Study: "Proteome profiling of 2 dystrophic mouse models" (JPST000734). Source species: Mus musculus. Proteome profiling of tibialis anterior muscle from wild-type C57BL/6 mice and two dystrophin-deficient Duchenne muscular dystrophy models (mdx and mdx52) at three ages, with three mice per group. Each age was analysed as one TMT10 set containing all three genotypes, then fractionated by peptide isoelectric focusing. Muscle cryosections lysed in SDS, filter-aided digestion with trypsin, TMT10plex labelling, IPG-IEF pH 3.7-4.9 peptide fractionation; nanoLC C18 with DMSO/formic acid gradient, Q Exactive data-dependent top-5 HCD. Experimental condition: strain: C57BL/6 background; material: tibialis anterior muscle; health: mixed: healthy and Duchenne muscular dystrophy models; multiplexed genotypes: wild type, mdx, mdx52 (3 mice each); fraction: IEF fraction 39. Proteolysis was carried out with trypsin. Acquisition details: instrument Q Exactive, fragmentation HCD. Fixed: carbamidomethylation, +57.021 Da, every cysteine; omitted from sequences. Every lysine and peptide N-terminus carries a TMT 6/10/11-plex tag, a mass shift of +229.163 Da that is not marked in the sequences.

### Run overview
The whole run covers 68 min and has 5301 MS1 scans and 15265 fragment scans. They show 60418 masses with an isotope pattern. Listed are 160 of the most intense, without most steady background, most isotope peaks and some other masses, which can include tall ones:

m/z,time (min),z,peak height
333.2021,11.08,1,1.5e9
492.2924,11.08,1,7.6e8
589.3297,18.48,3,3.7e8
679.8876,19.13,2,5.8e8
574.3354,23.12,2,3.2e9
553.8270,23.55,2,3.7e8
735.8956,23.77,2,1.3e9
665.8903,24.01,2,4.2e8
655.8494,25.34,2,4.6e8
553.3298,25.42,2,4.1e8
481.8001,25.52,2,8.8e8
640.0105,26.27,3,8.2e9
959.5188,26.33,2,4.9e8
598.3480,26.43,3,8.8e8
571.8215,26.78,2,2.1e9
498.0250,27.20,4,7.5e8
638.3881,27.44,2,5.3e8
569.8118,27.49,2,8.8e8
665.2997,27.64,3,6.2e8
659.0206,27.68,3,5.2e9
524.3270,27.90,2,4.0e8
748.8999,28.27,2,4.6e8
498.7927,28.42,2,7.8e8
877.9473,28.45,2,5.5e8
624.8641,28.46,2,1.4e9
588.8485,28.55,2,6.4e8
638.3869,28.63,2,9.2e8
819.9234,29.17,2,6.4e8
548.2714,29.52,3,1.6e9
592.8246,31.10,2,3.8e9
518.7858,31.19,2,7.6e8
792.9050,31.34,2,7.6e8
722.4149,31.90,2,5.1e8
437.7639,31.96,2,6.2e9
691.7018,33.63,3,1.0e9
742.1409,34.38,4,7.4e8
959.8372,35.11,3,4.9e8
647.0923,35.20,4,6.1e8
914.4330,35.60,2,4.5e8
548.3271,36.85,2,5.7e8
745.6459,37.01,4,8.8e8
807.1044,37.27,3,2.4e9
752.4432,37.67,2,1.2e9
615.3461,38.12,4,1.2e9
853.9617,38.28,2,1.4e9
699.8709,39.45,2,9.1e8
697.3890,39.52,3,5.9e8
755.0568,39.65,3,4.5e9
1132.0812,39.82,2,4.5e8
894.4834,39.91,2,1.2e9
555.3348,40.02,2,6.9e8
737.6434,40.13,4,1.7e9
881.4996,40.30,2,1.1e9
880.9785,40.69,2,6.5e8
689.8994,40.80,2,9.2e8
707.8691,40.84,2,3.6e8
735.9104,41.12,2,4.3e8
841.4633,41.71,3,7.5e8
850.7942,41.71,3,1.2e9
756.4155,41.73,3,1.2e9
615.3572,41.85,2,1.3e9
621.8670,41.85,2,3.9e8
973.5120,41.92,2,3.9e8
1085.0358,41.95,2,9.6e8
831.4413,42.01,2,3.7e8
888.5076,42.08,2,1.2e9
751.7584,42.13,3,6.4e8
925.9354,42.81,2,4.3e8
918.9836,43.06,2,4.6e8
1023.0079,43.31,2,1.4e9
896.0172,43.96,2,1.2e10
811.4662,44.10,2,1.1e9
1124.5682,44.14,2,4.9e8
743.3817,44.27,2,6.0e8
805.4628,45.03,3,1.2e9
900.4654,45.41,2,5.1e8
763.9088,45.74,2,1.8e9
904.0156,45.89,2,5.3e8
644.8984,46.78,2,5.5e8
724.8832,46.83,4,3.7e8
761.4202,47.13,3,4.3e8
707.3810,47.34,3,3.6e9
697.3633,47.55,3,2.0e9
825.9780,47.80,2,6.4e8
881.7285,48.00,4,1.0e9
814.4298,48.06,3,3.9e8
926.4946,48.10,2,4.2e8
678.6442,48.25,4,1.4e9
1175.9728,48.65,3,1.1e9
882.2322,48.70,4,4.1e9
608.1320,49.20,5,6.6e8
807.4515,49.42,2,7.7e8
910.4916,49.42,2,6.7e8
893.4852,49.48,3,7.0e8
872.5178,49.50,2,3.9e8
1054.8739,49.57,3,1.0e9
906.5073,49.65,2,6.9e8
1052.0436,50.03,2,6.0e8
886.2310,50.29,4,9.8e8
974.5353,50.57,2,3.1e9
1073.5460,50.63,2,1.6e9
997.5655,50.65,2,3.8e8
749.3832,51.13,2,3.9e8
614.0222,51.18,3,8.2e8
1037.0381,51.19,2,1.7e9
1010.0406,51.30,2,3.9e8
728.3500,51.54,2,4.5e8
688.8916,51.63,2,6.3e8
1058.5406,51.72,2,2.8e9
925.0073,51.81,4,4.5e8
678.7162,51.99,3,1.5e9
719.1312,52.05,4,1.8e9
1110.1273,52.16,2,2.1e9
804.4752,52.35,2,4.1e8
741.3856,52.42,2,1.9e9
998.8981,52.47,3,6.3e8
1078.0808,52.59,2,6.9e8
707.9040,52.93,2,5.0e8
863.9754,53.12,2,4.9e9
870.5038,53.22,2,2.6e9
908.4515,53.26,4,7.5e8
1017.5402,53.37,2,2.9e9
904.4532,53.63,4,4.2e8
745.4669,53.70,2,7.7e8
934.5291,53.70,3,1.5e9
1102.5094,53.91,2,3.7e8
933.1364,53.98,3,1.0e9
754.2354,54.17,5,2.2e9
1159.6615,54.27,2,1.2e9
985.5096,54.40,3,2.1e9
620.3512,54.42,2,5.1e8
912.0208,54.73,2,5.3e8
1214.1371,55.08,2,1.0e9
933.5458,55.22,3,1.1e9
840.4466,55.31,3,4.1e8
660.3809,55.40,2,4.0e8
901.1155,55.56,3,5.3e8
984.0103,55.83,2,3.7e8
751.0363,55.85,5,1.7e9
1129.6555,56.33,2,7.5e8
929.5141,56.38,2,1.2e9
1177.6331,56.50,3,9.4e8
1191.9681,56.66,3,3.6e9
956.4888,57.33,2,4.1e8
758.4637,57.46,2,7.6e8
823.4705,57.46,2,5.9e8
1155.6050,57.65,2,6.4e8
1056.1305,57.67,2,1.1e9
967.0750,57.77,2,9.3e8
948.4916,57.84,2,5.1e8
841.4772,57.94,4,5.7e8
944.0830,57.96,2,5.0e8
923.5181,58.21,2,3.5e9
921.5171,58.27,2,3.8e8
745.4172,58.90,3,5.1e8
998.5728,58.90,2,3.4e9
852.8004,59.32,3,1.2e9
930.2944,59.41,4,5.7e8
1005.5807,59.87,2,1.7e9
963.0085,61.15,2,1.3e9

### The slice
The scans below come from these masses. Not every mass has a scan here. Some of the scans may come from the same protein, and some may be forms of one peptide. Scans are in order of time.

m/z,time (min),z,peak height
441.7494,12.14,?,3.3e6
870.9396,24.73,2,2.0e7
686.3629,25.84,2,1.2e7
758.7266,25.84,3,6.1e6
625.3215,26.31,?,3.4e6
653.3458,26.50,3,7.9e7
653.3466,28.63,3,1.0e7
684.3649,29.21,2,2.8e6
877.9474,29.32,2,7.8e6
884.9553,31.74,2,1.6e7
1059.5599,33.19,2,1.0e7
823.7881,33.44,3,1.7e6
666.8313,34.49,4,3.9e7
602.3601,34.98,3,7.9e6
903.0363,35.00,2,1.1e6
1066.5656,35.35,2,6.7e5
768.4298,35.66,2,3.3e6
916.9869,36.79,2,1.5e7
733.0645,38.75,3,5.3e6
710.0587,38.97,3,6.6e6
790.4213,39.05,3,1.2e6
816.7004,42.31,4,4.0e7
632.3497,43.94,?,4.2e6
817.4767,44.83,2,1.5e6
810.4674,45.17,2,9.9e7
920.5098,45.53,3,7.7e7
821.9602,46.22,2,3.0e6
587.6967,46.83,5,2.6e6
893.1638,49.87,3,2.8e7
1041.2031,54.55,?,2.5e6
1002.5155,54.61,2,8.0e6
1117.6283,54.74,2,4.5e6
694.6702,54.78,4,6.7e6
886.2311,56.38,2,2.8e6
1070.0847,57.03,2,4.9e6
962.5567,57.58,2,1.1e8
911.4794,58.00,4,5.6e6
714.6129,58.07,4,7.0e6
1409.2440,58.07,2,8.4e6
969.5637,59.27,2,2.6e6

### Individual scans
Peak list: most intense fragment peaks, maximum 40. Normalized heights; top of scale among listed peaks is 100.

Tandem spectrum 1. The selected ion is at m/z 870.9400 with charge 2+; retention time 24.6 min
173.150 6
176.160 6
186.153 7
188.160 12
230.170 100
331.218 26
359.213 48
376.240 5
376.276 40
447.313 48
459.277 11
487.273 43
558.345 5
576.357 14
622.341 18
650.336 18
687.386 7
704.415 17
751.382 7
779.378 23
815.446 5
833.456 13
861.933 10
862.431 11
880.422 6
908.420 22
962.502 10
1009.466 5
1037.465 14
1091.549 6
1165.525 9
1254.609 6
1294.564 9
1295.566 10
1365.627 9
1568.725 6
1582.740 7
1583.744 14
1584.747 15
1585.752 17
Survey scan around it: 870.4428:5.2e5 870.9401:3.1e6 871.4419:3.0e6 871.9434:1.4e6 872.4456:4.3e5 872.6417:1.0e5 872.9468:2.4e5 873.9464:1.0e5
Proposed peptide: EQYEEEQEAK (confidence 0.99)
Source protein: Myosin-4 (Myh4, Q5SX39) (or a close relative)
Labelled peaks:
- 376.276: y1
- 447.313: y2
- 576.357: y3
- 704.415: y4
- 833.456: y5
- 962.502: y6
- 1091.549: y7
- 1254.609: y8
- 359.213: b1
- 487.273: b2
- 650.336: b3
- 779.378: b4
- 908.420: b5
- 1037.465: b6
- 1165.525: b7
- 1294.564: b8
- 558.345: y3-H2O
- 687.386: y4-NH3
- 815.446: y5-H2O
- 331.218: a1
- 459.277: a2
- 622.341: a3
- 751.382: a4
- 880.422: a5
- 1009.466: a6
- 861.933: p-H2O²⁺
- 862.431: p-NH3²⁺
- 230.170: intact tag
- 1295.566: b8 iso1

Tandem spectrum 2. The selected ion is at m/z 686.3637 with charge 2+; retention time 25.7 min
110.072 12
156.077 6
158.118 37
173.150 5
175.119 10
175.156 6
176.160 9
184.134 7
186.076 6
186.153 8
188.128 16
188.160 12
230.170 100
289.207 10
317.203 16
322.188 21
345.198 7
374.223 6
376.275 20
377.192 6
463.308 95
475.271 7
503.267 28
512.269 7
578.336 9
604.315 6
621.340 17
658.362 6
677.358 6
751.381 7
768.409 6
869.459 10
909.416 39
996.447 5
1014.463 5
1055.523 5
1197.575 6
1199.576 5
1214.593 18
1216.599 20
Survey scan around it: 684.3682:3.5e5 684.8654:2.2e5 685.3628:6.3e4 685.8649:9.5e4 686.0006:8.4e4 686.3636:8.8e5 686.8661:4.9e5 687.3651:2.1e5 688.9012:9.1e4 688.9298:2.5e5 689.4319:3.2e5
Proposed peptide: SGETW[Trp->Kynurenin]DSK (confidence 0.90)
Source protein: Dipeptidyl peptidase 3 (Dpp3, Q99KK7)
Labelled peaks:
- 376.275: y1
- 463.308: y2
- 578.336: y3
- 768.409: y4
- 869.459: y5
- 1055.523: y7
- 317.203: b1
- 374.223: b2
- 503.267: b3
- 604.315: b4
- 909.416: b6
- 996.447: b7
- 751.381: y4-NH3
- 289.207: a1
- 475.271: a3
- 677.358: p-H2O²⁺
- 230.170: intact tag

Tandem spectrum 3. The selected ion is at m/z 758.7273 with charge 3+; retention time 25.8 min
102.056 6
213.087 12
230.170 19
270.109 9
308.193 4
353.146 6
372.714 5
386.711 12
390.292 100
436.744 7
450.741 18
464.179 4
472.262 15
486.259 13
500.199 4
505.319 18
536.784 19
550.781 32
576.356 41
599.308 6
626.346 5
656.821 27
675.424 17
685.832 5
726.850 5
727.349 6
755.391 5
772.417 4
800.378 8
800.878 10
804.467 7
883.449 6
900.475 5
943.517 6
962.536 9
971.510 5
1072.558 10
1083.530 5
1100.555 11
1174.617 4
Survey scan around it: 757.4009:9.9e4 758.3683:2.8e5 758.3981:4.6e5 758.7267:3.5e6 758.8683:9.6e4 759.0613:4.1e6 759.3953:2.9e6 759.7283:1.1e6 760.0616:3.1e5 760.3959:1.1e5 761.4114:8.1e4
Proposed peptide: none found

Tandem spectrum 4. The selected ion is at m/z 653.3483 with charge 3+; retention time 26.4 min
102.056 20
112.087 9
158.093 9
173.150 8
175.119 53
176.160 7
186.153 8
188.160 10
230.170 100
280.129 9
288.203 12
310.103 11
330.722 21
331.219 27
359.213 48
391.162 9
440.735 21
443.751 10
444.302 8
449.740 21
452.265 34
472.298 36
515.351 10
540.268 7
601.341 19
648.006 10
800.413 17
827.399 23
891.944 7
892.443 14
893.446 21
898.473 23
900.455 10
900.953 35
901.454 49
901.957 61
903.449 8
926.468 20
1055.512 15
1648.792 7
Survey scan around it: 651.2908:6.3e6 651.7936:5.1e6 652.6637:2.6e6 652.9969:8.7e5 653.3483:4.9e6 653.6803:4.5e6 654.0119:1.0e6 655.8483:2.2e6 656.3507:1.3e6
Proposed peptide: ELEN[Ammonia-loss]EVENEQKR (confidence 0.75); other (confidence 0.25)
Source protein: Myosin-4 (Myh4, Q5SX39), if the peptide is right
Labelled peaks:
- 175.119: y1
- 330.722: y3²⁺
- 452.265: y5²⁺
- 800.413: y11²⁺
- 359.213: b1
- 472.298: b2
- 601.341: b3
- 827.399: b5
- 926.468: b6
- 1055.512: b7
- 158.093: y1-NH3
- 515.351: y2-NH3
- 443.751: y5-NH3²⁺
- 331.219: a1
- 444.302: a2
- 898.473: a6
- 102.056: imm. E
- 112.087: imm. R-NH3
- 230.170: intact tag

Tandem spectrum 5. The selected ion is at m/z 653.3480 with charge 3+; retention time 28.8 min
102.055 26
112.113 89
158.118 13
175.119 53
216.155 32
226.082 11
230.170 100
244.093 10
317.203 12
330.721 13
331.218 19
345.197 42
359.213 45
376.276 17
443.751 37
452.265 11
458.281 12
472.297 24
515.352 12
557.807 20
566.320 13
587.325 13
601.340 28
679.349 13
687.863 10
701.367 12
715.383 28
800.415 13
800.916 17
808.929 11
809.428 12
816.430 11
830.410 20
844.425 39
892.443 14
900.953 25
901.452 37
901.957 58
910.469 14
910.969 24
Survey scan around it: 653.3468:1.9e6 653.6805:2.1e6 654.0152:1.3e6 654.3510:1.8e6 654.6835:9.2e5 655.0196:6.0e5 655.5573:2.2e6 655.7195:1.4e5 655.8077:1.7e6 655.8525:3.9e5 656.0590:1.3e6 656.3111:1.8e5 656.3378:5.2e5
Proposed peptide: ELENEVEN[Ammonia-loss]EQKR (confidence 0.60); ELENEVENEQ[Ammonia-loss]KR (confidence 0.10); other (confidence 0.30)
The site of the modification is ambiguous.
Source protein: Myosin-4 (Myh4, Q5SX39), if the peptide is right
Labelled peaks for the leading candidate:
- 175.119: y1
- 330.721: y3²⁺
- 443.751: y5²⁺
- 557.807: y7²⁺
- 679.349: y9²⁺
- 800.415: y11²⁺
- 359.213: b1
- 472.297: b2
- 601.340: b3
- 715.383: b4
- 844.425: b5
- 515.352: y2-NH3
- 331.218: a1
- 816.430: a5
- 102.055: imm. E
- 230.170: intact tag
- 800.916: y11²⁺ iso1

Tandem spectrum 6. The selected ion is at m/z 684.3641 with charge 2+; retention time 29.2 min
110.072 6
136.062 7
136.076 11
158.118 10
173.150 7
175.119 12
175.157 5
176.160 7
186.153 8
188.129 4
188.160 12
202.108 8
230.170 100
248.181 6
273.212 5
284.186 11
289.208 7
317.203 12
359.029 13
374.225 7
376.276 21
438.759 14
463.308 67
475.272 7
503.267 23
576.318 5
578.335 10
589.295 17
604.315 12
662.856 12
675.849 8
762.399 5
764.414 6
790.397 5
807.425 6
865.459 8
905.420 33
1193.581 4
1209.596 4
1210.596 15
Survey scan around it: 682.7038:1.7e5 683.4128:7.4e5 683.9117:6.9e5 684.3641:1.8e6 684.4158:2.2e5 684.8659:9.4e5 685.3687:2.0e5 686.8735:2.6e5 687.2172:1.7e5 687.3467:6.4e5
Against scan 2, the neutral mass is about 4.00 Da lighter. Shared peaks include scan 2's b1, b2, b3, b4, y1, y2 and y3. Shifted by that mass: scan 2's b6 to 905.420, y4 to 764.414, y5 to 865.459.
Proposed peptide: SGETWDSK (confidence 0.99)
Source protein: Dipeptidyl peptidase 3 (Dpp3, Q99KK7)
Labelled peaks:
- 376.276: y1
- 463.308: y2
- 578.335: y3
- 764.414: y4
- 865.459: y5
- 317.203: b1
- 374.225: b2
- 503.267: b3
- 604.315: b4
- 790.397: b5
- 905.420: b6
- 289.208: a1
- 475.272: a3
- 576.318: a4
- 762.399: a5
- 675.849: p-NH3²⁺
- 230.170: intact tag

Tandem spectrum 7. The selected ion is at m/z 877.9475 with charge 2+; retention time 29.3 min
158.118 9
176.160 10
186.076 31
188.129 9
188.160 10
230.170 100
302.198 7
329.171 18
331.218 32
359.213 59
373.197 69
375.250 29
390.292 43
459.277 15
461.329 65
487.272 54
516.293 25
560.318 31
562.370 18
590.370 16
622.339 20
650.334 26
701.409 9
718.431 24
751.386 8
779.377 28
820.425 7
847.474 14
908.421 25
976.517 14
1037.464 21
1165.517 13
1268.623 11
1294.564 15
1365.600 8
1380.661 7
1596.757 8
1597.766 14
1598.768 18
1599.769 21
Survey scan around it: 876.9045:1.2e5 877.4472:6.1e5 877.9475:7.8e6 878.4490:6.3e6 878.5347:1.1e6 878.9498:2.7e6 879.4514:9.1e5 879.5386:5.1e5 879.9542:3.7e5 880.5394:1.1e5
Proposed peptide: none found

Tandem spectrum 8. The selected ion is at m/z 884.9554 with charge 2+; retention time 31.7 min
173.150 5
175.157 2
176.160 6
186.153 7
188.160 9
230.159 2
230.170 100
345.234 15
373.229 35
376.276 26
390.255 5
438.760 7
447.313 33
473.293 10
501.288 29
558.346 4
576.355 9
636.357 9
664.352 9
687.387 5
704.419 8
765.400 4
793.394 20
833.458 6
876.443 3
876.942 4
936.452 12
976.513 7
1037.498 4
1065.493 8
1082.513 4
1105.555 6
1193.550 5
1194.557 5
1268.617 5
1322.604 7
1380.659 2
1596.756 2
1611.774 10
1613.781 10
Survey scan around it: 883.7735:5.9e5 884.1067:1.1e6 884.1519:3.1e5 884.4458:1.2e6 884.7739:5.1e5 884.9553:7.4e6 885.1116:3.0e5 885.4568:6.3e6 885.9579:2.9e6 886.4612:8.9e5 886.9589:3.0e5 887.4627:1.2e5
Relative to scan 1, the neutral mass is about 28.03 Da heavier. The peaks in common include that scan's y1, y2, y3, y4 and y5. Moved by the same mass: that scan's b5 to 936.452, b6 to 1065.493, b7 to 1193.550, b8 to 1322.604.
Proposed peptide: E[Methyl]QYEE[Methyl]EQEAK (confidence 0.90)
Source protein: Myosin-4 (Myh4, Q5SX39) (or a close relative)
Labelled peaks:
- 376.276: y1
- 447.313: y2
- 576.355: y3
- 704.419: y4
- 833.458: y5
- 976.513: y6
- 1105.555: y7
- 1268.617: y8
- 373.229: b1
- 501.288: b2
- 664.352: b3
- 793.394: b4
- 936.452: b5
- 1065.493: b6
- 1193.550: b7
- 1322.604: b8
- 558.346: y3-H2O
- 687.387: y4-NH3
- 345.234: a1
- 473.293: a2
- 636.357: a3
- 765.400: a4
- 1037.498: a6
- 876.443: p-NH3²⁺
- 230.170: intact tag
- 876.942: p-NH3²⁺ iso1
- 1194.557: b7 iso1

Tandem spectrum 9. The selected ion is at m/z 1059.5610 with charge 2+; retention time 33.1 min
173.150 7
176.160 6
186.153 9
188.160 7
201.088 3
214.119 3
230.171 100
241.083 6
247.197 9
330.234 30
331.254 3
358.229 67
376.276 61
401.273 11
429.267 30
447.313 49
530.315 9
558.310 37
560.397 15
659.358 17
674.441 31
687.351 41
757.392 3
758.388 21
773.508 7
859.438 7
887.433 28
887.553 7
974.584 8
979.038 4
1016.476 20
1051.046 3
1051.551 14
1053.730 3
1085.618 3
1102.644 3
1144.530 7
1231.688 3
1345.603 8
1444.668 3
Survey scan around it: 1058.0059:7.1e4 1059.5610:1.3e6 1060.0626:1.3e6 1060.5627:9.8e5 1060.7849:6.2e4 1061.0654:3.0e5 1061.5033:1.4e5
Proposed peptide: QAEEAEEQSNVNLAK (confidence 0.99)
Source protein: Myosin-4 (Myh4, Q5SX39) (or a close relative)
Labelled peaks:
- 376.276: y1
- 447.313: y2
- 560.397: y3
- 674.441: y4
- 773.508: y5
- 887.553: y6
- 974.584: y7
- 1102.644: y8
- 1231.688: y9
- 358.229: b1
- 429.267: b2
- 558.310: b3
- 687.351: b4
- 758.388: b5
- 887.433: b6
- 1016.476: b7
- 1144.530: b8
- 1345.603: b10
- 1444.668: b11
- 1085.618: y8-NH3
- 330.234: a1
- 401.273: a2
- 530.315: a3
- 659.358: a4
- 859.438: a6
- 1051.046: p-NH3²⁺
- 201.088: internal AE
- 214.119: internal NV
- 230.171: intact tag

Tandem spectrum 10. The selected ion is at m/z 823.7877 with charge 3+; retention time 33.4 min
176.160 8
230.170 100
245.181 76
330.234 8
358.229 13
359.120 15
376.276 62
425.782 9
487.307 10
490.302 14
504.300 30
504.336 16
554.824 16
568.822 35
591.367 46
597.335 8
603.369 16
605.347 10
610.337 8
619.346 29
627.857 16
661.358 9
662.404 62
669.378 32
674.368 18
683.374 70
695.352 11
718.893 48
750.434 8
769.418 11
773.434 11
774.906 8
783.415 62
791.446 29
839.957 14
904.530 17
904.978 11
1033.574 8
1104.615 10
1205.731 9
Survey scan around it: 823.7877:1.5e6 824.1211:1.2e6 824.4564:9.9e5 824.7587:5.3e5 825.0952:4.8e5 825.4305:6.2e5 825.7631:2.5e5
Proposed peptide: QKYEETQAELEASQK (confidence 0.99)
Source protein: Myosin-4 (Myh4, Q5SX39)
Labelled peaks:
- 376.276: y1
- 504.336: y2
- 591.367: y3
- 662.404: y4
- 791.446: y5
- 904.530: y6
- 1033.574: y7
- 1104.615: y8
- 358.229: b1
- 504.300: b4²⁺
- 568.822: b5²⁺
- 619.346: b6²⁺
- 683.374: b7²⁺
- 718.893: b8²⁺
- 783.415: b9²⁺
- 839.957: b10²⁺
- 487.307: y2-NH3
- 773.434: y5-H2O
- 610.337: b6-H2O²⁺
- 674.368: b7-H2O²⁺
- 774.906: b9-NH3²⁺
- 330.234: a1
- 230.170: intact tag

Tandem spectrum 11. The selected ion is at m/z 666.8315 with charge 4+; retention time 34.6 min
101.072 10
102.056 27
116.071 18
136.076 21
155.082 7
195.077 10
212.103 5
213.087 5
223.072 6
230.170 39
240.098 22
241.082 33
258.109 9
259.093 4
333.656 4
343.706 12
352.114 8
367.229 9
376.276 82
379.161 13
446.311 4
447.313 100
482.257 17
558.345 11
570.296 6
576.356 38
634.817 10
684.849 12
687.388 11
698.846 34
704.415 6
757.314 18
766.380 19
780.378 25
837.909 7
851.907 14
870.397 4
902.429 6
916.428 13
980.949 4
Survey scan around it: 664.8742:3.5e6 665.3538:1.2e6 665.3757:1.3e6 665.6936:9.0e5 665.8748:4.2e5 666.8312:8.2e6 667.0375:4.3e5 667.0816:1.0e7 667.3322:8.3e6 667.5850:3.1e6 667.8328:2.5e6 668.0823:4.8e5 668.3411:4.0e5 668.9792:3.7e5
Compared with scan 8, the neutral mass is about 895.40 Da heavier. The peaks in common include scan 8's y1, y2, y3 and y4.
Proposed peptide: HDCDLLREQYE[Methyl]EEQEAK (confidence 0.80); other (confidence 0.20)
Source protein: Myosin-4 (Myh4, Q5SX39) (or a close relative), if the peptide is right
Labelled peaks:
- 376.276: y1
- 447.313: y2
- 576.356: y3
- 704.415: y4
- 367.229: b1
- 482.257: b2
- 757.314: b4
- 379.161: b4²⁺
- 870.397: b5
- 570.296: b7²⁺
- 634.817: b8²⁺
- 698.846: b9²⁺
- 780.378: b10²⁺
- 851.907: b11²⁺
- 916.428: b12²⁺
- 980.949: b13²⁺
- 558.345: y3-H2O
- 687.388: y4-NH3
- 343.706: y4-H2O²⁺
- 240.098: internal EQ-H2O
- 241.082: internal EE-H2O
- 258.109: internal EQ
- 259.093: internal EE
- 101.072: imm. Q
- 102.056: imm. E
- 136.076: imm. Y
- 230.170: intact tag

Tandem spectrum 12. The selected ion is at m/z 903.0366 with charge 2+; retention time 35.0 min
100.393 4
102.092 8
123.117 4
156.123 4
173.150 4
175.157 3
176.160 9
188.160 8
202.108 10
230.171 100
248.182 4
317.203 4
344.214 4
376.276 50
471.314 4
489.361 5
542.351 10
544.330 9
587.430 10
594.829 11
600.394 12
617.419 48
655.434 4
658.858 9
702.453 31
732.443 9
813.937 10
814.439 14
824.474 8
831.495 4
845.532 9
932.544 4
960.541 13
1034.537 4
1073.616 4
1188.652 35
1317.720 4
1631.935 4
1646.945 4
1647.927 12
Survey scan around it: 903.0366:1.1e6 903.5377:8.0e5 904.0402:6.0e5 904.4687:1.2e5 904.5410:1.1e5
Proposed peptide: KDEEIDQLK (confidence 0.99)
Source protein: Myosin-4 (Myh4, Q5SX39) (or a close relative)
Labelled peaks:
- 376.276: y1
- 489.361: y2
- 617.419: y3
- 732.443: y4
- 845.532: y5
- 587.430: b1
- 702.453: b2
- 831.495: b3
- 960.541: b4
- 1073.616: b5
- 1188.652: b6
- 594.829: b6²⁺
- 658.858: b7²⁺
- 600.394: y3-NH3
- 932.544: a4
- 230.171: intact tag

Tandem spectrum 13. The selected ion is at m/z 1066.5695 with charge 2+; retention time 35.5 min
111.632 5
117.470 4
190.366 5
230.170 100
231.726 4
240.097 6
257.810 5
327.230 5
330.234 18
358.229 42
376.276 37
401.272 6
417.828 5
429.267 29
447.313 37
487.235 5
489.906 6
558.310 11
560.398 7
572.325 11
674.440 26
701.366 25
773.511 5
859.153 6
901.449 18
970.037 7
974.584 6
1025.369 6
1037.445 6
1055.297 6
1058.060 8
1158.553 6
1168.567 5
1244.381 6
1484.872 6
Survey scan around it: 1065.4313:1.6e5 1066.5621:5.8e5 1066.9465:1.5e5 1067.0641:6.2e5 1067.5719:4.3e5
Proposed peptide: QAE[Methyl]EAEEQSNVNLAK (confidence 0.45); QAEE[Methyl]AEEQSNVNLAK (confidence 0.45)
The site of the modification is ambiguous.
Source protein: Myosin-4 (Myh4, Q5SX39) (or a close relative)
Labelled peaks for the leading candidate:
- 376.276: y1
- 447.313: y2
- 560.398: y3
- 674.440: y4
- 773.511: y5
- 974.584: y7
- 358.229: b1
- 429.267: b2
- 572.325: b3
- 701.366: b4
- 901.449: b6
- 1158.553: b8
- 330.234: a1
- 401.272: a2
- 1058.060: p-NH3²⁺
- 230.170: intact tag

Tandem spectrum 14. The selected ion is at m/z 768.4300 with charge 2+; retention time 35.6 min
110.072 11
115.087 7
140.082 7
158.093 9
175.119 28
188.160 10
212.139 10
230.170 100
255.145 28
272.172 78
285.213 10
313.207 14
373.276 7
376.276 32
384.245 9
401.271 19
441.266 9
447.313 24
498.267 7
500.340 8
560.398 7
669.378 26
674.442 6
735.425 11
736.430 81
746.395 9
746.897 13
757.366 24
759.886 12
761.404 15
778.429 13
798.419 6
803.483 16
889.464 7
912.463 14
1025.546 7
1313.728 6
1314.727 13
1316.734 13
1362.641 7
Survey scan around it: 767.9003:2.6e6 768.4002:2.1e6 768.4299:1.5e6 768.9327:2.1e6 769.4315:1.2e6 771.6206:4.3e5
Proposed peptide: M[Oxidation]AGLDENIAK (confidence 0.90)
Source protein: Myosin-4 (Myh4, Q5SX39) (or a close relative)
Labelled peaks:
- 376.276: y1
- 447.313: y2
- 560.398: y3
- 674.442: y4
- 803.483: y5
- 384.245: b2-CH4SO
- 441.266: b3-CH4SO
- 669.378: b5-CH4SO
- 798.419: b6-CH4SO
- 912.463: b7-CH4SO
- 1025.546: b8-CH4SO
- 736.430: p-CH4SO²⁺
- 230.170: intact tag

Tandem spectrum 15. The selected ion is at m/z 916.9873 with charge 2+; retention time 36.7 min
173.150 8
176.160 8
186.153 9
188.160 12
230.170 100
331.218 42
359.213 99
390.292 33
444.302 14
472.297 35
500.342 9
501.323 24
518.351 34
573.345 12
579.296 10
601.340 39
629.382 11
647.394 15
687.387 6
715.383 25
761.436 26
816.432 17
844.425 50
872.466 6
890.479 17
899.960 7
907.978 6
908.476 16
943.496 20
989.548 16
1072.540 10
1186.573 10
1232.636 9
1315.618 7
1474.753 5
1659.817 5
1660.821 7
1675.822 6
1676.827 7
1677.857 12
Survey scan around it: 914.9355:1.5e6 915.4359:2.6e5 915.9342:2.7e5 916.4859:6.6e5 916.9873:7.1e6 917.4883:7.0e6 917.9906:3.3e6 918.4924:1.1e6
Proposed peptide: no peptide assigned

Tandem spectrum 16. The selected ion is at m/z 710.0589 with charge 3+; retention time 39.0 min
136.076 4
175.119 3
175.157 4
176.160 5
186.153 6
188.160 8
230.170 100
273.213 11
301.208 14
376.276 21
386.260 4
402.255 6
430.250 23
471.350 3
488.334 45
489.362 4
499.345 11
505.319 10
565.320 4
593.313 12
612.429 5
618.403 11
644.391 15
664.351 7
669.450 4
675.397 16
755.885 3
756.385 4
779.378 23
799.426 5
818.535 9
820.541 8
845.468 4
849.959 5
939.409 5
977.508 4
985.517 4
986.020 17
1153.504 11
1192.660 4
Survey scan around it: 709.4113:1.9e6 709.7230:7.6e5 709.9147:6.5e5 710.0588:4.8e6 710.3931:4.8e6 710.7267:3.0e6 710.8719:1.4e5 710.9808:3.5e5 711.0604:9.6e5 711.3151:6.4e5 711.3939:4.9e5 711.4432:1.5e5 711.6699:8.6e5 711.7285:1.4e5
Proposed peptide: AEYADCVDKLEK (confidence 0.99)
Source protein: Nucleoporin NUP188 (Nup188, Q6ZQH8)
Labelled peaks:
- 376.276: y1
- 505.319: y2
- 618.403: y3
- 488.334: y4²⁺
- 675.397: y7²⁺
- 849.959: y10²⁺
- 301.208: b1
- 430.250: b2
- 593.313: b3
- 664.351: b4
- 779.378: b5
- 939.409: b6
- 1153.504: b8
- 755.885: b9²⁺
- 273.213: a1
- 402.255: a2
- 565.320: a3
- 471.350: internal KL
- 136.076: imm. Y
- 230.170: intact tag
- 756.385: b9²⁺ iso1

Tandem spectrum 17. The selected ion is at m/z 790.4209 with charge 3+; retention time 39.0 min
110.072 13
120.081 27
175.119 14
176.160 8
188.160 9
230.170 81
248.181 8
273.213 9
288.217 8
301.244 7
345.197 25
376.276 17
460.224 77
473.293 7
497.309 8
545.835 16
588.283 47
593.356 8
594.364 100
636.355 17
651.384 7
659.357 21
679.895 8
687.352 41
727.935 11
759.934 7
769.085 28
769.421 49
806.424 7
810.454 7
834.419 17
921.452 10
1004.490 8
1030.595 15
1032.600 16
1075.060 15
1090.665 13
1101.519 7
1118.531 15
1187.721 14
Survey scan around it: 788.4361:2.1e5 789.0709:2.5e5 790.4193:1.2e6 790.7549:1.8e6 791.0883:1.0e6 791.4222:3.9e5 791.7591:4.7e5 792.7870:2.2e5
Proposed peptide: DDQVFSM[Oxidation]NPPKYD[Dehydrated]K (confidence 0.90)
Source protein: Myosin-4 (Myh4, Q5SX39)
Labelled peaks:
- 376.276: y1
- 473.293: y2
- 636.355: y3
- 497.309: y4²⁺
- 1090.665: y5
- 545.835: y5²⁺
- 1187.721: y6
- 594.364: y6²⁺
- 651.384: y7²⁺
- 345.197: b1
- 460.224: b2
- 588.283: b3
- 687.352: b4
- 834.419: b5
- 921.452: b6
- 1004.490: b7-CH4SO
- 1118.531: b8-CH4SO
- 659.357: a4
- 806.424: a5
- 769.085: p-CH4SO³⁺
- 120.081: imm. F
- 230.170: intact tag
- 769.421: p-CH4SO³⁺ iso1

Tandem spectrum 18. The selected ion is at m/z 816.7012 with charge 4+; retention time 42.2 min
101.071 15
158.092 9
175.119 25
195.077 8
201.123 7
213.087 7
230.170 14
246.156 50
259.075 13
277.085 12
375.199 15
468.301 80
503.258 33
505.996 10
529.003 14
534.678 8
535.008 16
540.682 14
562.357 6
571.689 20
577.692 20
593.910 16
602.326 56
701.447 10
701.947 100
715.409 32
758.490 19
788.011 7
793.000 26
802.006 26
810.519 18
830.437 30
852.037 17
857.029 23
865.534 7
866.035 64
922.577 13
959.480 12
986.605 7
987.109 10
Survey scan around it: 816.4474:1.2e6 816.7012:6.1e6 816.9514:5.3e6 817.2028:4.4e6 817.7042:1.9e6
Proposed peptide: KKLETDISQIQGEM[Oxidation]EDIVQEAR (confidence 0.99)
Source protein: Myosin-4 (Myh4, Q5SX39) (or a close relative)
Labelled peaks:
- 175.119: y1
- 246.156: y2
- 375.199: y3
- 503.258: y4
- 602.326: y5
- 715.409: y6
- 830.437: y7
- 959.480: y8
- 593.910: b4²⁺
- 701.947: b6²⁺
- 468.301: b6³⁺
- 758.490: b7²⁺
- 505.996: b7³⁺
- 802.006: b8²⁺
- 535.008: b8³⁺
- 866.035: b9²⁺
- 577.692: b9³⁺
- 922.577: b10²⁺
- 986.605: b11²⁺
- 158.092: y1-NH3
- 793.000: b8-H2O²⁺
- 857.029: b9-H2O²⁺
- 201.123: internal IS
- 259.075: internal EM[Oxidation]-H2O
- 277.085: internal EM[Oxidation]
- 101.071: imm. Q
- 230.170: intact tag
- 987.109: b11²⁺ iso1

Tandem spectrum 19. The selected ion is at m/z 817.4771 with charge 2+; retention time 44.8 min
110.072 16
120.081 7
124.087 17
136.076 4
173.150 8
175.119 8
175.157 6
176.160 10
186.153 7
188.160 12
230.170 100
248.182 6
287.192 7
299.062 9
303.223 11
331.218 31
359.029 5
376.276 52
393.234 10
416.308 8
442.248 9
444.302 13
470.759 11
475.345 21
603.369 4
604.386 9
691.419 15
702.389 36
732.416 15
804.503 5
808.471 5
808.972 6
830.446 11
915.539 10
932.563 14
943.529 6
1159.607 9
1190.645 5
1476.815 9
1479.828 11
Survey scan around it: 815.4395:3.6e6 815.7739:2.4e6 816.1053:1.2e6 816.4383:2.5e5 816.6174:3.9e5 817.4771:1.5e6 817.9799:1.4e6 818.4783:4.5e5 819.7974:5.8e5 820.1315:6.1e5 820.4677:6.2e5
Proposed peptide: TLE[Methyl]DQLSEVK (confidence 0.75); TLED[Methyl]QLSEVK (confidence 0.15)
The site of the modification is ambiguous.
Source protein: Myosin-4 (Myh4, Q5SX39)
Labelled peaks for the leading candidate:
- 376.276: y1
- 475.345: y2
- 604.386: y3
- 691.419: y4
- 804.503: y5
- 932.563: y6
- 1190.645: y8
- 331.218: b1
- 444.302: b2
- 702.389: b4
- 830.446: b5
- 943.529: b6
- 1159.607: b8
- 915.539: y6-NH3
- 303.223: a1
- 416.308: a2
- 808.471: p-H2O²⁺
- 230.170: intact tag
- 808.972: p-H2O²⁺ iso1

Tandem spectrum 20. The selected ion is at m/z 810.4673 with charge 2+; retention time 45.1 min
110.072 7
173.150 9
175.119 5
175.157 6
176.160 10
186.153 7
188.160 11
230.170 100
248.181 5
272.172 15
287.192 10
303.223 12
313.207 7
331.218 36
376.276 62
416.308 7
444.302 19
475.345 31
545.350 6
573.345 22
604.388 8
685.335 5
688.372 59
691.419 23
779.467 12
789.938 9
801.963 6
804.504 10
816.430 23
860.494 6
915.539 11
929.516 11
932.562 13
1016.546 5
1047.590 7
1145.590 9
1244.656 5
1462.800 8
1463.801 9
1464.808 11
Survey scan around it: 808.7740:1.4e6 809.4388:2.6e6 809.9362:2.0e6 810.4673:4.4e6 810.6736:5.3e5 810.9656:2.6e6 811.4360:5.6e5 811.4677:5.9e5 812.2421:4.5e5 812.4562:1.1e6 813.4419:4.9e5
Proposed peptide: TLEDQLSEVK (confidence 0.99)
Source protein: Myosin-4 (Myh4, Q5SX39)
Labelled peaks:
- 376.276: y1
- 475.345: y2
- 604.388: y3
- 691.419: y4
- 804.504: y5
- 932.562: y6
- 1047.590: y7
- 331.218: b1
- 444.302: b2
- 573.345: b3
- 688.372: b4
- 816.430: b5
- 929.516: b6
- 1016.546: b7
- 1145.590: b8
- 1244.656: b9
- 915.539: y6-NH3
- 303.223: a1
- 416.308: a2
- 545.350: a3
- 230.170: intact tag

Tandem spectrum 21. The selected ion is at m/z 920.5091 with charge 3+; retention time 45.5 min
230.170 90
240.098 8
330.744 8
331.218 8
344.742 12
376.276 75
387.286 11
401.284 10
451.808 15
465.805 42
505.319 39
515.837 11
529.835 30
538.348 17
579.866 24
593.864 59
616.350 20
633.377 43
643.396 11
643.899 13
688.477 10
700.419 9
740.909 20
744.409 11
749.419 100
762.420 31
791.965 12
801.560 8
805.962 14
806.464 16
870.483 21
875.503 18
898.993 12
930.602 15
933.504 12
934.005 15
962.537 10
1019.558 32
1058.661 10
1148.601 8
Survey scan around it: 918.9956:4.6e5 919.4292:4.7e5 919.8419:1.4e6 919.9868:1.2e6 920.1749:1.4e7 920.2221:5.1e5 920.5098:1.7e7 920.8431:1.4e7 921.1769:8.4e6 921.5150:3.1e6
Proposed peptide: unknown

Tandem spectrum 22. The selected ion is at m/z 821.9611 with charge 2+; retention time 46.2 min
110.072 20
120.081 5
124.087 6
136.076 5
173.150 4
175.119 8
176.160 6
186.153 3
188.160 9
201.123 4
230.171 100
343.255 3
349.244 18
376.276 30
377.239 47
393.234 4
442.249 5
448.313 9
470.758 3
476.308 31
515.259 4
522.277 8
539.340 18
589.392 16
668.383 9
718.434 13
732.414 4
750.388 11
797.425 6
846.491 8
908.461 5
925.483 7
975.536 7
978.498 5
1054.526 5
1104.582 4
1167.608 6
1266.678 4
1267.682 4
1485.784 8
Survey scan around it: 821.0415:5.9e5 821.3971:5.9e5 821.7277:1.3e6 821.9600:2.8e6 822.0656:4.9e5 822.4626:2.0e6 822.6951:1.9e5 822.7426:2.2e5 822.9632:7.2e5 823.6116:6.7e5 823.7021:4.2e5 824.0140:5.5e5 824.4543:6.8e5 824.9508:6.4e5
Proposed peptide: FVLEQEEYK (confidence 0.99)
Source protein: Myosin-4 (Myh4, Q5SX39) (or a close relative)
Labelled peaks:
- 376.276: y1
- 539.340: y2
- 668.383: y3
- 797.425: y4
- 925.483: y5
- 1054.526: y6
- 1167.608: y7
- 1266.678: y8
- 377.239: b1
- 476.308: b2
- 589.392: b3
- 718.434: b4
- 846.491: b5
- 975.536: b6
- 1104.582: b7
- 908.461: y5-NH3
- 349.244: a1
- 448.313: a2
- 120.081: imm. F
- 136.076: imm. Y
- 230.171: intact tag
- 1267.682: y8 iso1

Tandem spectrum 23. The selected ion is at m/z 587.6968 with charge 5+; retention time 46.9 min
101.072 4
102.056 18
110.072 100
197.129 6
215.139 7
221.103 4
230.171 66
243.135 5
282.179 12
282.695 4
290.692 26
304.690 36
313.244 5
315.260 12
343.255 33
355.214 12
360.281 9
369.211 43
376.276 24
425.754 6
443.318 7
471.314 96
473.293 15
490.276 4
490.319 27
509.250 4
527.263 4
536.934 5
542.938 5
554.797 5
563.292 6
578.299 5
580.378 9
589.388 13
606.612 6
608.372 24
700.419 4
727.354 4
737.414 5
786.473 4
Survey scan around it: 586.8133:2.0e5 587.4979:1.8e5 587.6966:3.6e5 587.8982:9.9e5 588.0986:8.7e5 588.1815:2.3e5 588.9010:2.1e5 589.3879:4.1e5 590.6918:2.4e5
Proposed peptide: IQHELEEAEERADIAESQVNK with a calcium ion in place of two protons (+37.947 Da) (unlocalised) (confidence 0.45); LQHELEEAEERADIAESQVNK with a calcium ion in place of two protons (+37.947 Da); the site is not settled (confidence 0.45)
Leucine and isoleucine cannot be told apart here.
Source protein: Myosin-4 (Myh4, Q5SX39) (or a close relative)
Labelled peaks for the leading candidate:
- 376.276: y1
- 490.319: y2
- 589.388: y3
- 578.299: y8²⁺
- 542.938: y12³⁺
- 343.255: b1
- 471.314: b2
- 608.372: b3
- 304.690: b3²⁺
- 737.414: b4
- 369.211: b4²⁺
- 425.754: b5²⁺
- 490.276: b6²⁺
- 554.797: b7²⁺
- 473.293: y2-NH3
- 700.419: y4-NH3
- 786.473: y5-H2O
- 315.260: a1
- 443.318: a2
- 580.378: a3
- 215.139: internal EL-CO
- 243.135: internal EL
- 101.072: imm. Q
- 102.056: imm. E
- 110.072: imm. H
- 230.171: intact tag

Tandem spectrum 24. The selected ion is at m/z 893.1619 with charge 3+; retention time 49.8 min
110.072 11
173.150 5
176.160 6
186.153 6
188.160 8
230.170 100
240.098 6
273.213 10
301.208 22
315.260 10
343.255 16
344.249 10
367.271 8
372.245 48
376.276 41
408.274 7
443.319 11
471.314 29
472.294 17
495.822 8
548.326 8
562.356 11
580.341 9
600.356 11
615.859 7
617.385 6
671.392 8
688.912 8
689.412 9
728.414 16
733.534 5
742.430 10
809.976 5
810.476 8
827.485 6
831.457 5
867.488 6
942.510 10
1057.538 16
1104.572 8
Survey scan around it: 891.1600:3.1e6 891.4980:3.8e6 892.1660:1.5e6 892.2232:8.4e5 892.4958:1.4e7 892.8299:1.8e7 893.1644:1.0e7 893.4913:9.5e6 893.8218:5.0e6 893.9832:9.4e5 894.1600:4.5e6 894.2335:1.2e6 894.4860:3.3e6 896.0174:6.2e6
Proposed peptide: LEQQTDDLEGSLEQEKK (confidence 0.90)
Source protein: a variant or close relative of Myosin-4 (Myh4, Q5SX39)
Labelled peaks:
- 376.276: y1
- 733.534: y2
- 367.271: y2²⁺
- 495.822: y4²⁺
- 688.912: y8²⁺
- 809.976: y10²⁺
- 867.488: y11²⁺
- 343.255: b1
- 472.294: b2
- 600.356: b3
- 728.414: b4
- 315.260: a1
- 230.170: intact tag
- 689.412: y8²⁺ iso1
- 810.476: y10²⁺ iso1

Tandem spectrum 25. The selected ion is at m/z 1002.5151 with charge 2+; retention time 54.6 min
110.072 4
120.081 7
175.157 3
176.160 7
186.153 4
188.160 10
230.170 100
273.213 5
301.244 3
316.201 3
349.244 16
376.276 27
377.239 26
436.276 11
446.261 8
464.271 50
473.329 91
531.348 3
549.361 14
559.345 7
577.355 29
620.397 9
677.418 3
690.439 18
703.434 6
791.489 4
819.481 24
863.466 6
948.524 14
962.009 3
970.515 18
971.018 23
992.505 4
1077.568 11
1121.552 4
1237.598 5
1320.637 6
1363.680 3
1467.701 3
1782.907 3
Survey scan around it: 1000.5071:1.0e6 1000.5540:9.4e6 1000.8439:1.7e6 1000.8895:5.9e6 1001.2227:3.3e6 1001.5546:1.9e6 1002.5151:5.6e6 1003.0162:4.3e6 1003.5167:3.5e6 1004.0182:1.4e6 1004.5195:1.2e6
Proposed peptide: FSILEEECM[Oxidation]FPK (confidence 0.99)
Source protein: Myosin-4 (Myh4, Q5SX39) (or a close relative)
Labelled peaks:
- 376.276: y1
- 473.329: y2
- 620.397: y3
- 377.239: b1
- 464.271: b2
- 577.355: b3
- 690.439: b4
- 819.481: b5
- 948.524: b6
- 1077.568: b7
- 1237.598: b8
- 703.434: y4-CH4SO
- 863.466: y5-CH4SO
- 992.505: y6-CH4SO
- 1121.552: y7-CH4SO
- 1363.680: y9-CH4SO
- 446.261: b2-H2O
- 559.345: b3-H2O
- 1320.637: b9-CH4SO
- 1467.701: b10-CH4SO
- 349.244: a1
- 436.276: a2
- 549.361: a3
- 791.489: a5
- 970.515: p-CH4SO²⁺
- 120.081: imm. F
- 230.170: intact tag
- 971.018: p-CH4SO²⁺ iso1

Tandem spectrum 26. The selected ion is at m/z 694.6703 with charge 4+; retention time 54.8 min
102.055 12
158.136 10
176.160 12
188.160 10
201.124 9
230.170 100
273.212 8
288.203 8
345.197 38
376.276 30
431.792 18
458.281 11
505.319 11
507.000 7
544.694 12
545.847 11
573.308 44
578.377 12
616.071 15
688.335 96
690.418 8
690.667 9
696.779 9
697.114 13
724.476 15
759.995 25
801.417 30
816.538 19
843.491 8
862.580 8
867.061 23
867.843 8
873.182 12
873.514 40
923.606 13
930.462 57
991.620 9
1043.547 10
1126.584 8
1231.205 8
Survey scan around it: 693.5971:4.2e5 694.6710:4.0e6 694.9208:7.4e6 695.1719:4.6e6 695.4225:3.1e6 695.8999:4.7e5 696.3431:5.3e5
Proposed peptide: DIDDLELTLAKVEKEK (confidence 0.99)
Source protein: Myosin-4 (Myh4, Q5SX39) (or a close relative)
Labelled peaks:
- 376.276: y1
- 505.319: y2
- 862.580: y3
- 431.792: y3²⁺
- 991.620: y4
- 545.847: y5²⁺
- 724.476: y6²⁺
- 759.995: y7²⁺
- 507.000: y7³⁺
- 816.538: y8²⁺
- 544.694: y8³⁺
- 867.061: y9²⁺
- 578.377: y9³⁺
- 923.606: y10²⁺
- 616.071: y10³⁺
- 696.779: y12³⁺
- 345.197: b1
- 458.281: b2
- 573.308: b3
- 688.335: b4
- 801.417: b5
- 930.462: b6
- 1043.547: b7
- 843.491: b11²⁺
- 1126.584: b8-H2O
- 690.418: p-NH3⁴⁺
- 102.055: imm. E
- 230.170: intact tag
- 690.667: p-NH3⁴⁺ iso1
- 697.114: y12³⁺ iso1

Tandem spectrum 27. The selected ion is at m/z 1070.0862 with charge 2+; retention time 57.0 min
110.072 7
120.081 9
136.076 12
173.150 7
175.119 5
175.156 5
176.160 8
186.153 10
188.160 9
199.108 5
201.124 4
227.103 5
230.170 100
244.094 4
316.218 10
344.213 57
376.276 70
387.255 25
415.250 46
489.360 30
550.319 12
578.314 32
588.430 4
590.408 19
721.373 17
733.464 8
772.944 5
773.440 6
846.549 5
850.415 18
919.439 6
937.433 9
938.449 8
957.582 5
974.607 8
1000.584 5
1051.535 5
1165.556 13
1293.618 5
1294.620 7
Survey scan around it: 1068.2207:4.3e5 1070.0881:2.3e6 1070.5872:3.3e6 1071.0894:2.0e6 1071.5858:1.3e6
Proposed peptide: NAYE[Methyl]ESLDQLE[Methyl]TLK (confidence 0.90)
Source protein: Myosin-4 (Myh4, Q5SX39) (or a close relative)
Labelled peaks:
- 376.276: y1
- 489.360: y2
- 590.408: y3
- 733.464: y4
- 846.549: y5
- 974.607: y6
- 344.213: b1
- 415.250: b2
- 578.314: b3
- 721.373: b4
- 850.415: b5
- 1165.556: b8
- 1293.618: b9
- 957.582: y6-NH3
- 919.439: b6-H2O
- 316.218: a1
- 387.255: a2
- 550.319: a3
- 201.124: internal SL
- 244.094: internal DQ
- 136.076: imm. Y
- 230.170: intact tag
- 1294.620: b9 iso1

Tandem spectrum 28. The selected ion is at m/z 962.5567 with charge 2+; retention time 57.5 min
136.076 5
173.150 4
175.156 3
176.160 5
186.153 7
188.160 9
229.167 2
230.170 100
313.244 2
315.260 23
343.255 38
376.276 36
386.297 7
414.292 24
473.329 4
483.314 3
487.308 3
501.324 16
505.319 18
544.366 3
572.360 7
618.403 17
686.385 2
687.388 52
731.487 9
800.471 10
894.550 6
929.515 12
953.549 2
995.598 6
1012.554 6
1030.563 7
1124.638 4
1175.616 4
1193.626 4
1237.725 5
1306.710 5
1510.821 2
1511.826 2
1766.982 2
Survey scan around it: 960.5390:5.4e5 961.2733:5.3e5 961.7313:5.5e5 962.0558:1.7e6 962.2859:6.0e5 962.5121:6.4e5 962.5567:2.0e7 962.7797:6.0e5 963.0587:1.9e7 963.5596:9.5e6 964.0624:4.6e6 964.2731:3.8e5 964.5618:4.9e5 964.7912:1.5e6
Proposed peptide: LASADIETYLLEK (confidence 0.99)
Source protein: Myosin-4 (Myh4, Q5SX39) (or a close relative)
Labelled peaks:
- 376.276: y1
- 505.319: y2
- 618.403: y3
- 731.487: y4
- 894.550: y5
- 995.598: y6
- 1124.638: y7
- 1237.725: y8
- 1510.821: y11
- 343.255: b1
- 414.292: b2
- 501.324: b3
- 572.360: b4
- 687.388: b5
- 800.471: b6
- 929.515: b7
- 1030.563: b8
- 1193.626: b9
- 1306.710: b10
- 487.308: y2-H2O
- 483.314: b3-H2O
- 1012.554: b8-H2O
- 1175.616: b9-H2O
- 315.260: a1
- 386.297: a2
- 473.329: a3
- 544.366: a4
- 953.549: p-H2O²⁺
- 136.076: imm. Y
- 230.170: intact tag
- 1511.826: y11 iso1

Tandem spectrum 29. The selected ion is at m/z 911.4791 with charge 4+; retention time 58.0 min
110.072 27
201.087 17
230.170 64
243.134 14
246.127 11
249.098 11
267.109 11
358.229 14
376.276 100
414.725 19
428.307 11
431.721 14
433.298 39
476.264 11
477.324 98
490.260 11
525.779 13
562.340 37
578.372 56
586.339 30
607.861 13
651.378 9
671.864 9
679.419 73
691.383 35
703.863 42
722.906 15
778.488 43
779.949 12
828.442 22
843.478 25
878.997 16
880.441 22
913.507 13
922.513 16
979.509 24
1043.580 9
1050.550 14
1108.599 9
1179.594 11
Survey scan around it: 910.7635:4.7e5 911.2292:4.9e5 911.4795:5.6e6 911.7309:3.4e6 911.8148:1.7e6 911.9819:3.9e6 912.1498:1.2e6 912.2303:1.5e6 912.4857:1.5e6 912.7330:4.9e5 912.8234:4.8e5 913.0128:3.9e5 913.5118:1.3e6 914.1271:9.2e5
Proposed peptide: QIDQE[Methyl]KSE[Methyl]LQASLEEAEASLEHEEGK (confidence 0.85); other (confidence 0.15)
Source protein: Myosin-4 (Myh4, Q5SX39)
Labelled peaks:
- 376.276: y1
- 433.298: y2
- 562.340: y3
- 691.383: y4
- 828.442: y5
- 414.725: y5²⁺
- 358.229: b1
- 586.339: b3
- 607.861: b6²⁺
- 651.378: b7²⁺
- 722.906: b8²⁺
- 843.478: b10²⁺
- 878.997: b11²⁺
- 922.513: b12²⁺
- 1043.580: b14²⁺
- 913.507: b12-H2O²⁺
- 201.087: internal EA
- 243.134: internal LE
- 249.098: internal EH-H2O
- 267.109: internal EH
- 110.072: imm. H
- 230.170: intact tag

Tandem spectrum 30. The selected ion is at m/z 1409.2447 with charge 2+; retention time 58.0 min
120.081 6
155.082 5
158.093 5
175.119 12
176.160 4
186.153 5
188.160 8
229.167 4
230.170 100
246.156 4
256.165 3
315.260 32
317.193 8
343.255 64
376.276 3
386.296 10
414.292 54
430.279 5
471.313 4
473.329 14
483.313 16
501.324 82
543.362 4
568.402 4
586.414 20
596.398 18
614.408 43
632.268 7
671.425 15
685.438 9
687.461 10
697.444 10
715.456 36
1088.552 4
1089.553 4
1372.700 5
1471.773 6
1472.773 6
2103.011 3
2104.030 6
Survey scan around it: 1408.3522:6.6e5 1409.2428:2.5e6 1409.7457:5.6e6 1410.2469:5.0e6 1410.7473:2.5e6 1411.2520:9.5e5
Proposed peptide: LASLTPGFSGADVANVCNEAALIAAR (confidence 0.99)
Source protein: Mitochondrial inner membrane m-AAA protease component AFG3L2 (Afg3l2, Q8JZQ2)
Labelled peaks:
- 175.119: y1
- 246.156: y2
- 317.193: y3
- 430.279: y4
- 543.362: y5
- 685.438: y7
- 1088.552: y10
- 1372.700: y13
- 1471.773: y14
- 343.255: b1
- 414.292: b2
- 501.324: b3
- 614.408: b4
- 715.456: b5
- 158.093: y1-NH3
- 483.313: b3-H2O
- 596.398: b4-H2O
- 697.444: b5-H2O
- 315.260: a1
- 386.296: a2
- 473.329: a3
- 586.414: a4
- 687.461: a5
- 155.082: internal PG
- 256.165: internal AAL
- 120.081: imm. F
- 230.170: intact tag
- 1089.553: y10 iso1
- 1472.773: y14 iso1

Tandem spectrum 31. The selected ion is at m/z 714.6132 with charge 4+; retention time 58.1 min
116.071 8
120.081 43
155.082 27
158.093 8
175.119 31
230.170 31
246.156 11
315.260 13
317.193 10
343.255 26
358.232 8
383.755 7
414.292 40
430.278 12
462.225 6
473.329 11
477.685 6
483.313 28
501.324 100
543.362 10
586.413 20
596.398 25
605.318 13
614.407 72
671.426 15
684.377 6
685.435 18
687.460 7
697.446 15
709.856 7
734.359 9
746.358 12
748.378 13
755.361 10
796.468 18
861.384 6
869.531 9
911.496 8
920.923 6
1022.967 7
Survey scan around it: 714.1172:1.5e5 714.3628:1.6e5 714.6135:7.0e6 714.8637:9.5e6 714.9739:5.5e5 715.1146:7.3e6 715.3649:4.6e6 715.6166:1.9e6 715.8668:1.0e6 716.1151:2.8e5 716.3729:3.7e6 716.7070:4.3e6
Proposed peptide: LASLTPGFSGADVANVCNEAALIAAR with a calcium ion in place of two protons (+37.947 Da) (unlocalised) (confidence 0.40); other (confidence 0.60)
Source protein: Mitochondrial inner membrane m-AAA protease component AFG3L2 (Afg3l2, Q8JZQ2), if the peptide is right
Labelled peaks:
- 175.119: y1
- 246.156: y2
- 317.193: y3
- 430.278: y4
- 543.362: y5
- 685.435: y7
- 755.361: y14²⁺
- 343.255: b1
- 414.292: b2
- 501.324: b3
- 614.407: b4
- 869.531: b7
- 158.093: y1-NH3
- 746.358: y14-H2O²⁺
- 483.313: b3-H2O
- 596.398: b4-H2O
- 697.446: b5-H2O
- 315.260: a1
- 473.329: a3
- 586.413: a4
- 155.082: internal PG
- 120.081: imm. F
- 230.170: intact tag

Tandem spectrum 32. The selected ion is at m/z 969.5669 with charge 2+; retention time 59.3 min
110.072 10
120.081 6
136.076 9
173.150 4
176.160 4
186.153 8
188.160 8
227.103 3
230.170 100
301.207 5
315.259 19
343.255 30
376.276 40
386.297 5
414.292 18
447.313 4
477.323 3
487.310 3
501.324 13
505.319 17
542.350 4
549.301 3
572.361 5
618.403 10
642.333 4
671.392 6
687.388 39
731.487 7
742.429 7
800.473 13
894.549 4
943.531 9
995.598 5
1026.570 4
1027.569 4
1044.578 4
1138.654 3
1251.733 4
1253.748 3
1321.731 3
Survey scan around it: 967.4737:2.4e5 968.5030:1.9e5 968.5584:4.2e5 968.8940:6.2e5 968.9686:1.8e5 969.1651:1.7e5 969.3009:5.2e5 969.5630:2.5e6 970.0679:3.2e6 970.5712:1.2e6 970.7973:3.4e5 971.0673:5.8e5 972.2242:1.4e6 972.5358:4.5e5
Compared with scan 28, this peptide measures about 14.02 Da heavier. The peaks in common include scan 28's b5, b6, y1, y2, y3, y4, y5 and y6. Moved by the same mass: that scan's b7 to 943.531, b8 to 1044.578, y7 to 1138.654, y8 to 1251.733.
Proposed peptide: LASADIE[Methyl]TYLLEK (confidence 0.90)
Source protein: Myosin-4 (Myh4, Q5SX39) (or a close relative)
Labelled peaks:
- 376.276: y1
- 505.319: y2
- 618.403: y3
- 731.487: y4
- 894.549: y5
- 995.598: y6
- 1138.654: y7
- 1251.733: y8
- 343.255: b1
- 414.292: b2
- 501.324: b3
- 572.361: b4
- 687.388: b5
- 800.473: b6
- 943.531: b7
- 1044.578: b8
- 487.310: y2-H2O
- 1026.570: b8-H2O
- 315.259: a1
- 386.297: a2
- 136.076: imm. Y
- 230.170: intact tag
- 1027.569: b8-H2O iso1

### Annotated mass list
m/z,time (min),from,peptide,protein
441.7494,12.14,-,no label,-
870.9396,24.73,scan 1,EQYEEEQEAK,Myh4 (or a close relative)
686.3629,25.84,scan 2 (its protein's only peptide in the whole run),SGETW[Trp->Kynurenin]DSK,Dpp3 (rests on one peptide)
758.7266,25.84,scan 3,no label,-
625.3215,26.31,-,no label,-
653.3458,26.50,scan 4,ELEN[Ammonia-loss]EVENEQKR (uncertain),"Myh4, if the peptide is right"
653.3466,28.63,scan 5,ELENEVEN[Ammonia-loss]EQKR (uncertain),"Myh4, if the peptide is right"
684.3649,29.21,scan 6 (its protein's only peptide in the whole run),SGETWDSK,Dpp3 (rests on one peptide)
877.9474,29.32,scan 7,no label,-
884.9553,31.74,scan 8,E[Methyl]QYEE[Methyl]EQEAK,Myh4 (or a close relative)
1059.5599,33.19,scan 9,QAEEAEEQSNVNLAK,Myh4 (or a close relative)
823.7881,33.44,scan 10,QKYEETQAELEASQK,Myh4
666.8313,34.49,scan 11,HDCDLLREQYE[Methyl]EEQEAK (uncertain),"Myh4 (or a close relative), if the peptide is right"
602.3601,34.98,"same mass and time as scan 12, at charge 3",KDEEIDQLK,Myh4 (or a close relative)
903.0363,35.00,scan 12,KDEEIDQLK,Myh4 (or a close relative)
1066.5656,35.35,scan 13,QAE[Methyl]EAEEQSNVNLAK (site uncertain),Myh4 (or a close relative)
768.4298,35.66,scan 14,M[Oxidation]AGLDENIAK,Myh4 (or a close relative)
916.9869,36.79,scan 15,no label,-
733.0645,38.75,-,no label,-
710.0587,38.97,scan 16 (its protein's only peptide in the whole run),AEYADCVDKLEK,Nup188 (rests on one peptide)
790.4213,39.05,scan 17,DDQVFSM[Oxidation]NPPKYD[Dehydrated]K,Myh4
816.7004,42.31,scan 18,KKLETDISQIQGEM[Oxidation]EDIVQEAR,Myh4 (or a close relative)
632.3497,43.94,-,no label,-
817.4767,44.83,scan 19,TLE[Methyl]DQLSEVK (site uncertain),Myh4
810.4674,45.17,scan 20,TLEDQLSEVK,Myh4
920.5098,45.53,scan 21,no label,-
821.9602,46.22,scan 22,FVLEQEEYK,Myh4 (or a close relative)
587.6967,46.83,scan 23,IQHELEEAEERADIAESQVNK with a calcium ion in place of two protons (+37.947 Da); the site is not settled (I or L uncertain),Myh4 (or a close relative)
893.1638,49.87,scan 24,LEQQTDDLEGSLEQEKK,a variant or close relative of Myh4
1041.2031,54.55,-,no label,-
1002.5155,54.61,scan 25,FSILEEECM[Oxidation]FPK,Myh4 (or a close relative)
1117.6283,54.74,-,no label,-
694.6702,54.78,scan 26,DIDDLELTLAKVEKEK,Myh4 (or a close relative)
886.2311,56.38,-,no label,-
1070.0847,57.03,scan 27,NAYE[Methyl]ESLDQLE[Methyl]TLK,Myh4 (or a close relative)
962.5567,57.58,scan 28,LASADIETYLLEK,Myh4 (or a close relative)
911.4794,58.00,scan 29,QIDQE[Methyl]KSE[Methyl]LQASLEEAEASLEHEEGK,Myh4
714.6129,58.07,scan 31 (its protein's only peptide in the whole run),LASLTPGFSGADVANVCNEAALIAAR with a calcium ion in place of two protons (+37.947 Da) (unlocalised) (only a guess),"Afg3l2, if the peptide is right (rests on one peptide)"
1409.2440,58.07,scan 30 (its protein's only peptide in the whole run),LASLTPGFSGADVANVCNEAALIAAR,Afg3l2 (rests on one peptide)
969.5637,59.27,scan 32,LASADIE[Methyl]TYLLEK,Myh4 (or a close relative)

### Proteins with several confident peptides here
- Scans 1, 8, 9, 10, 12, 13, 14, 17, 18, 19, 20, 22, 23, 24, 25, 26, 27, 28, 29 and 32: 16 peptides of Myosin-4 (Myh4, Q5SX39) or of its close relatives. Scans 4, 5 and 11 may belong here too.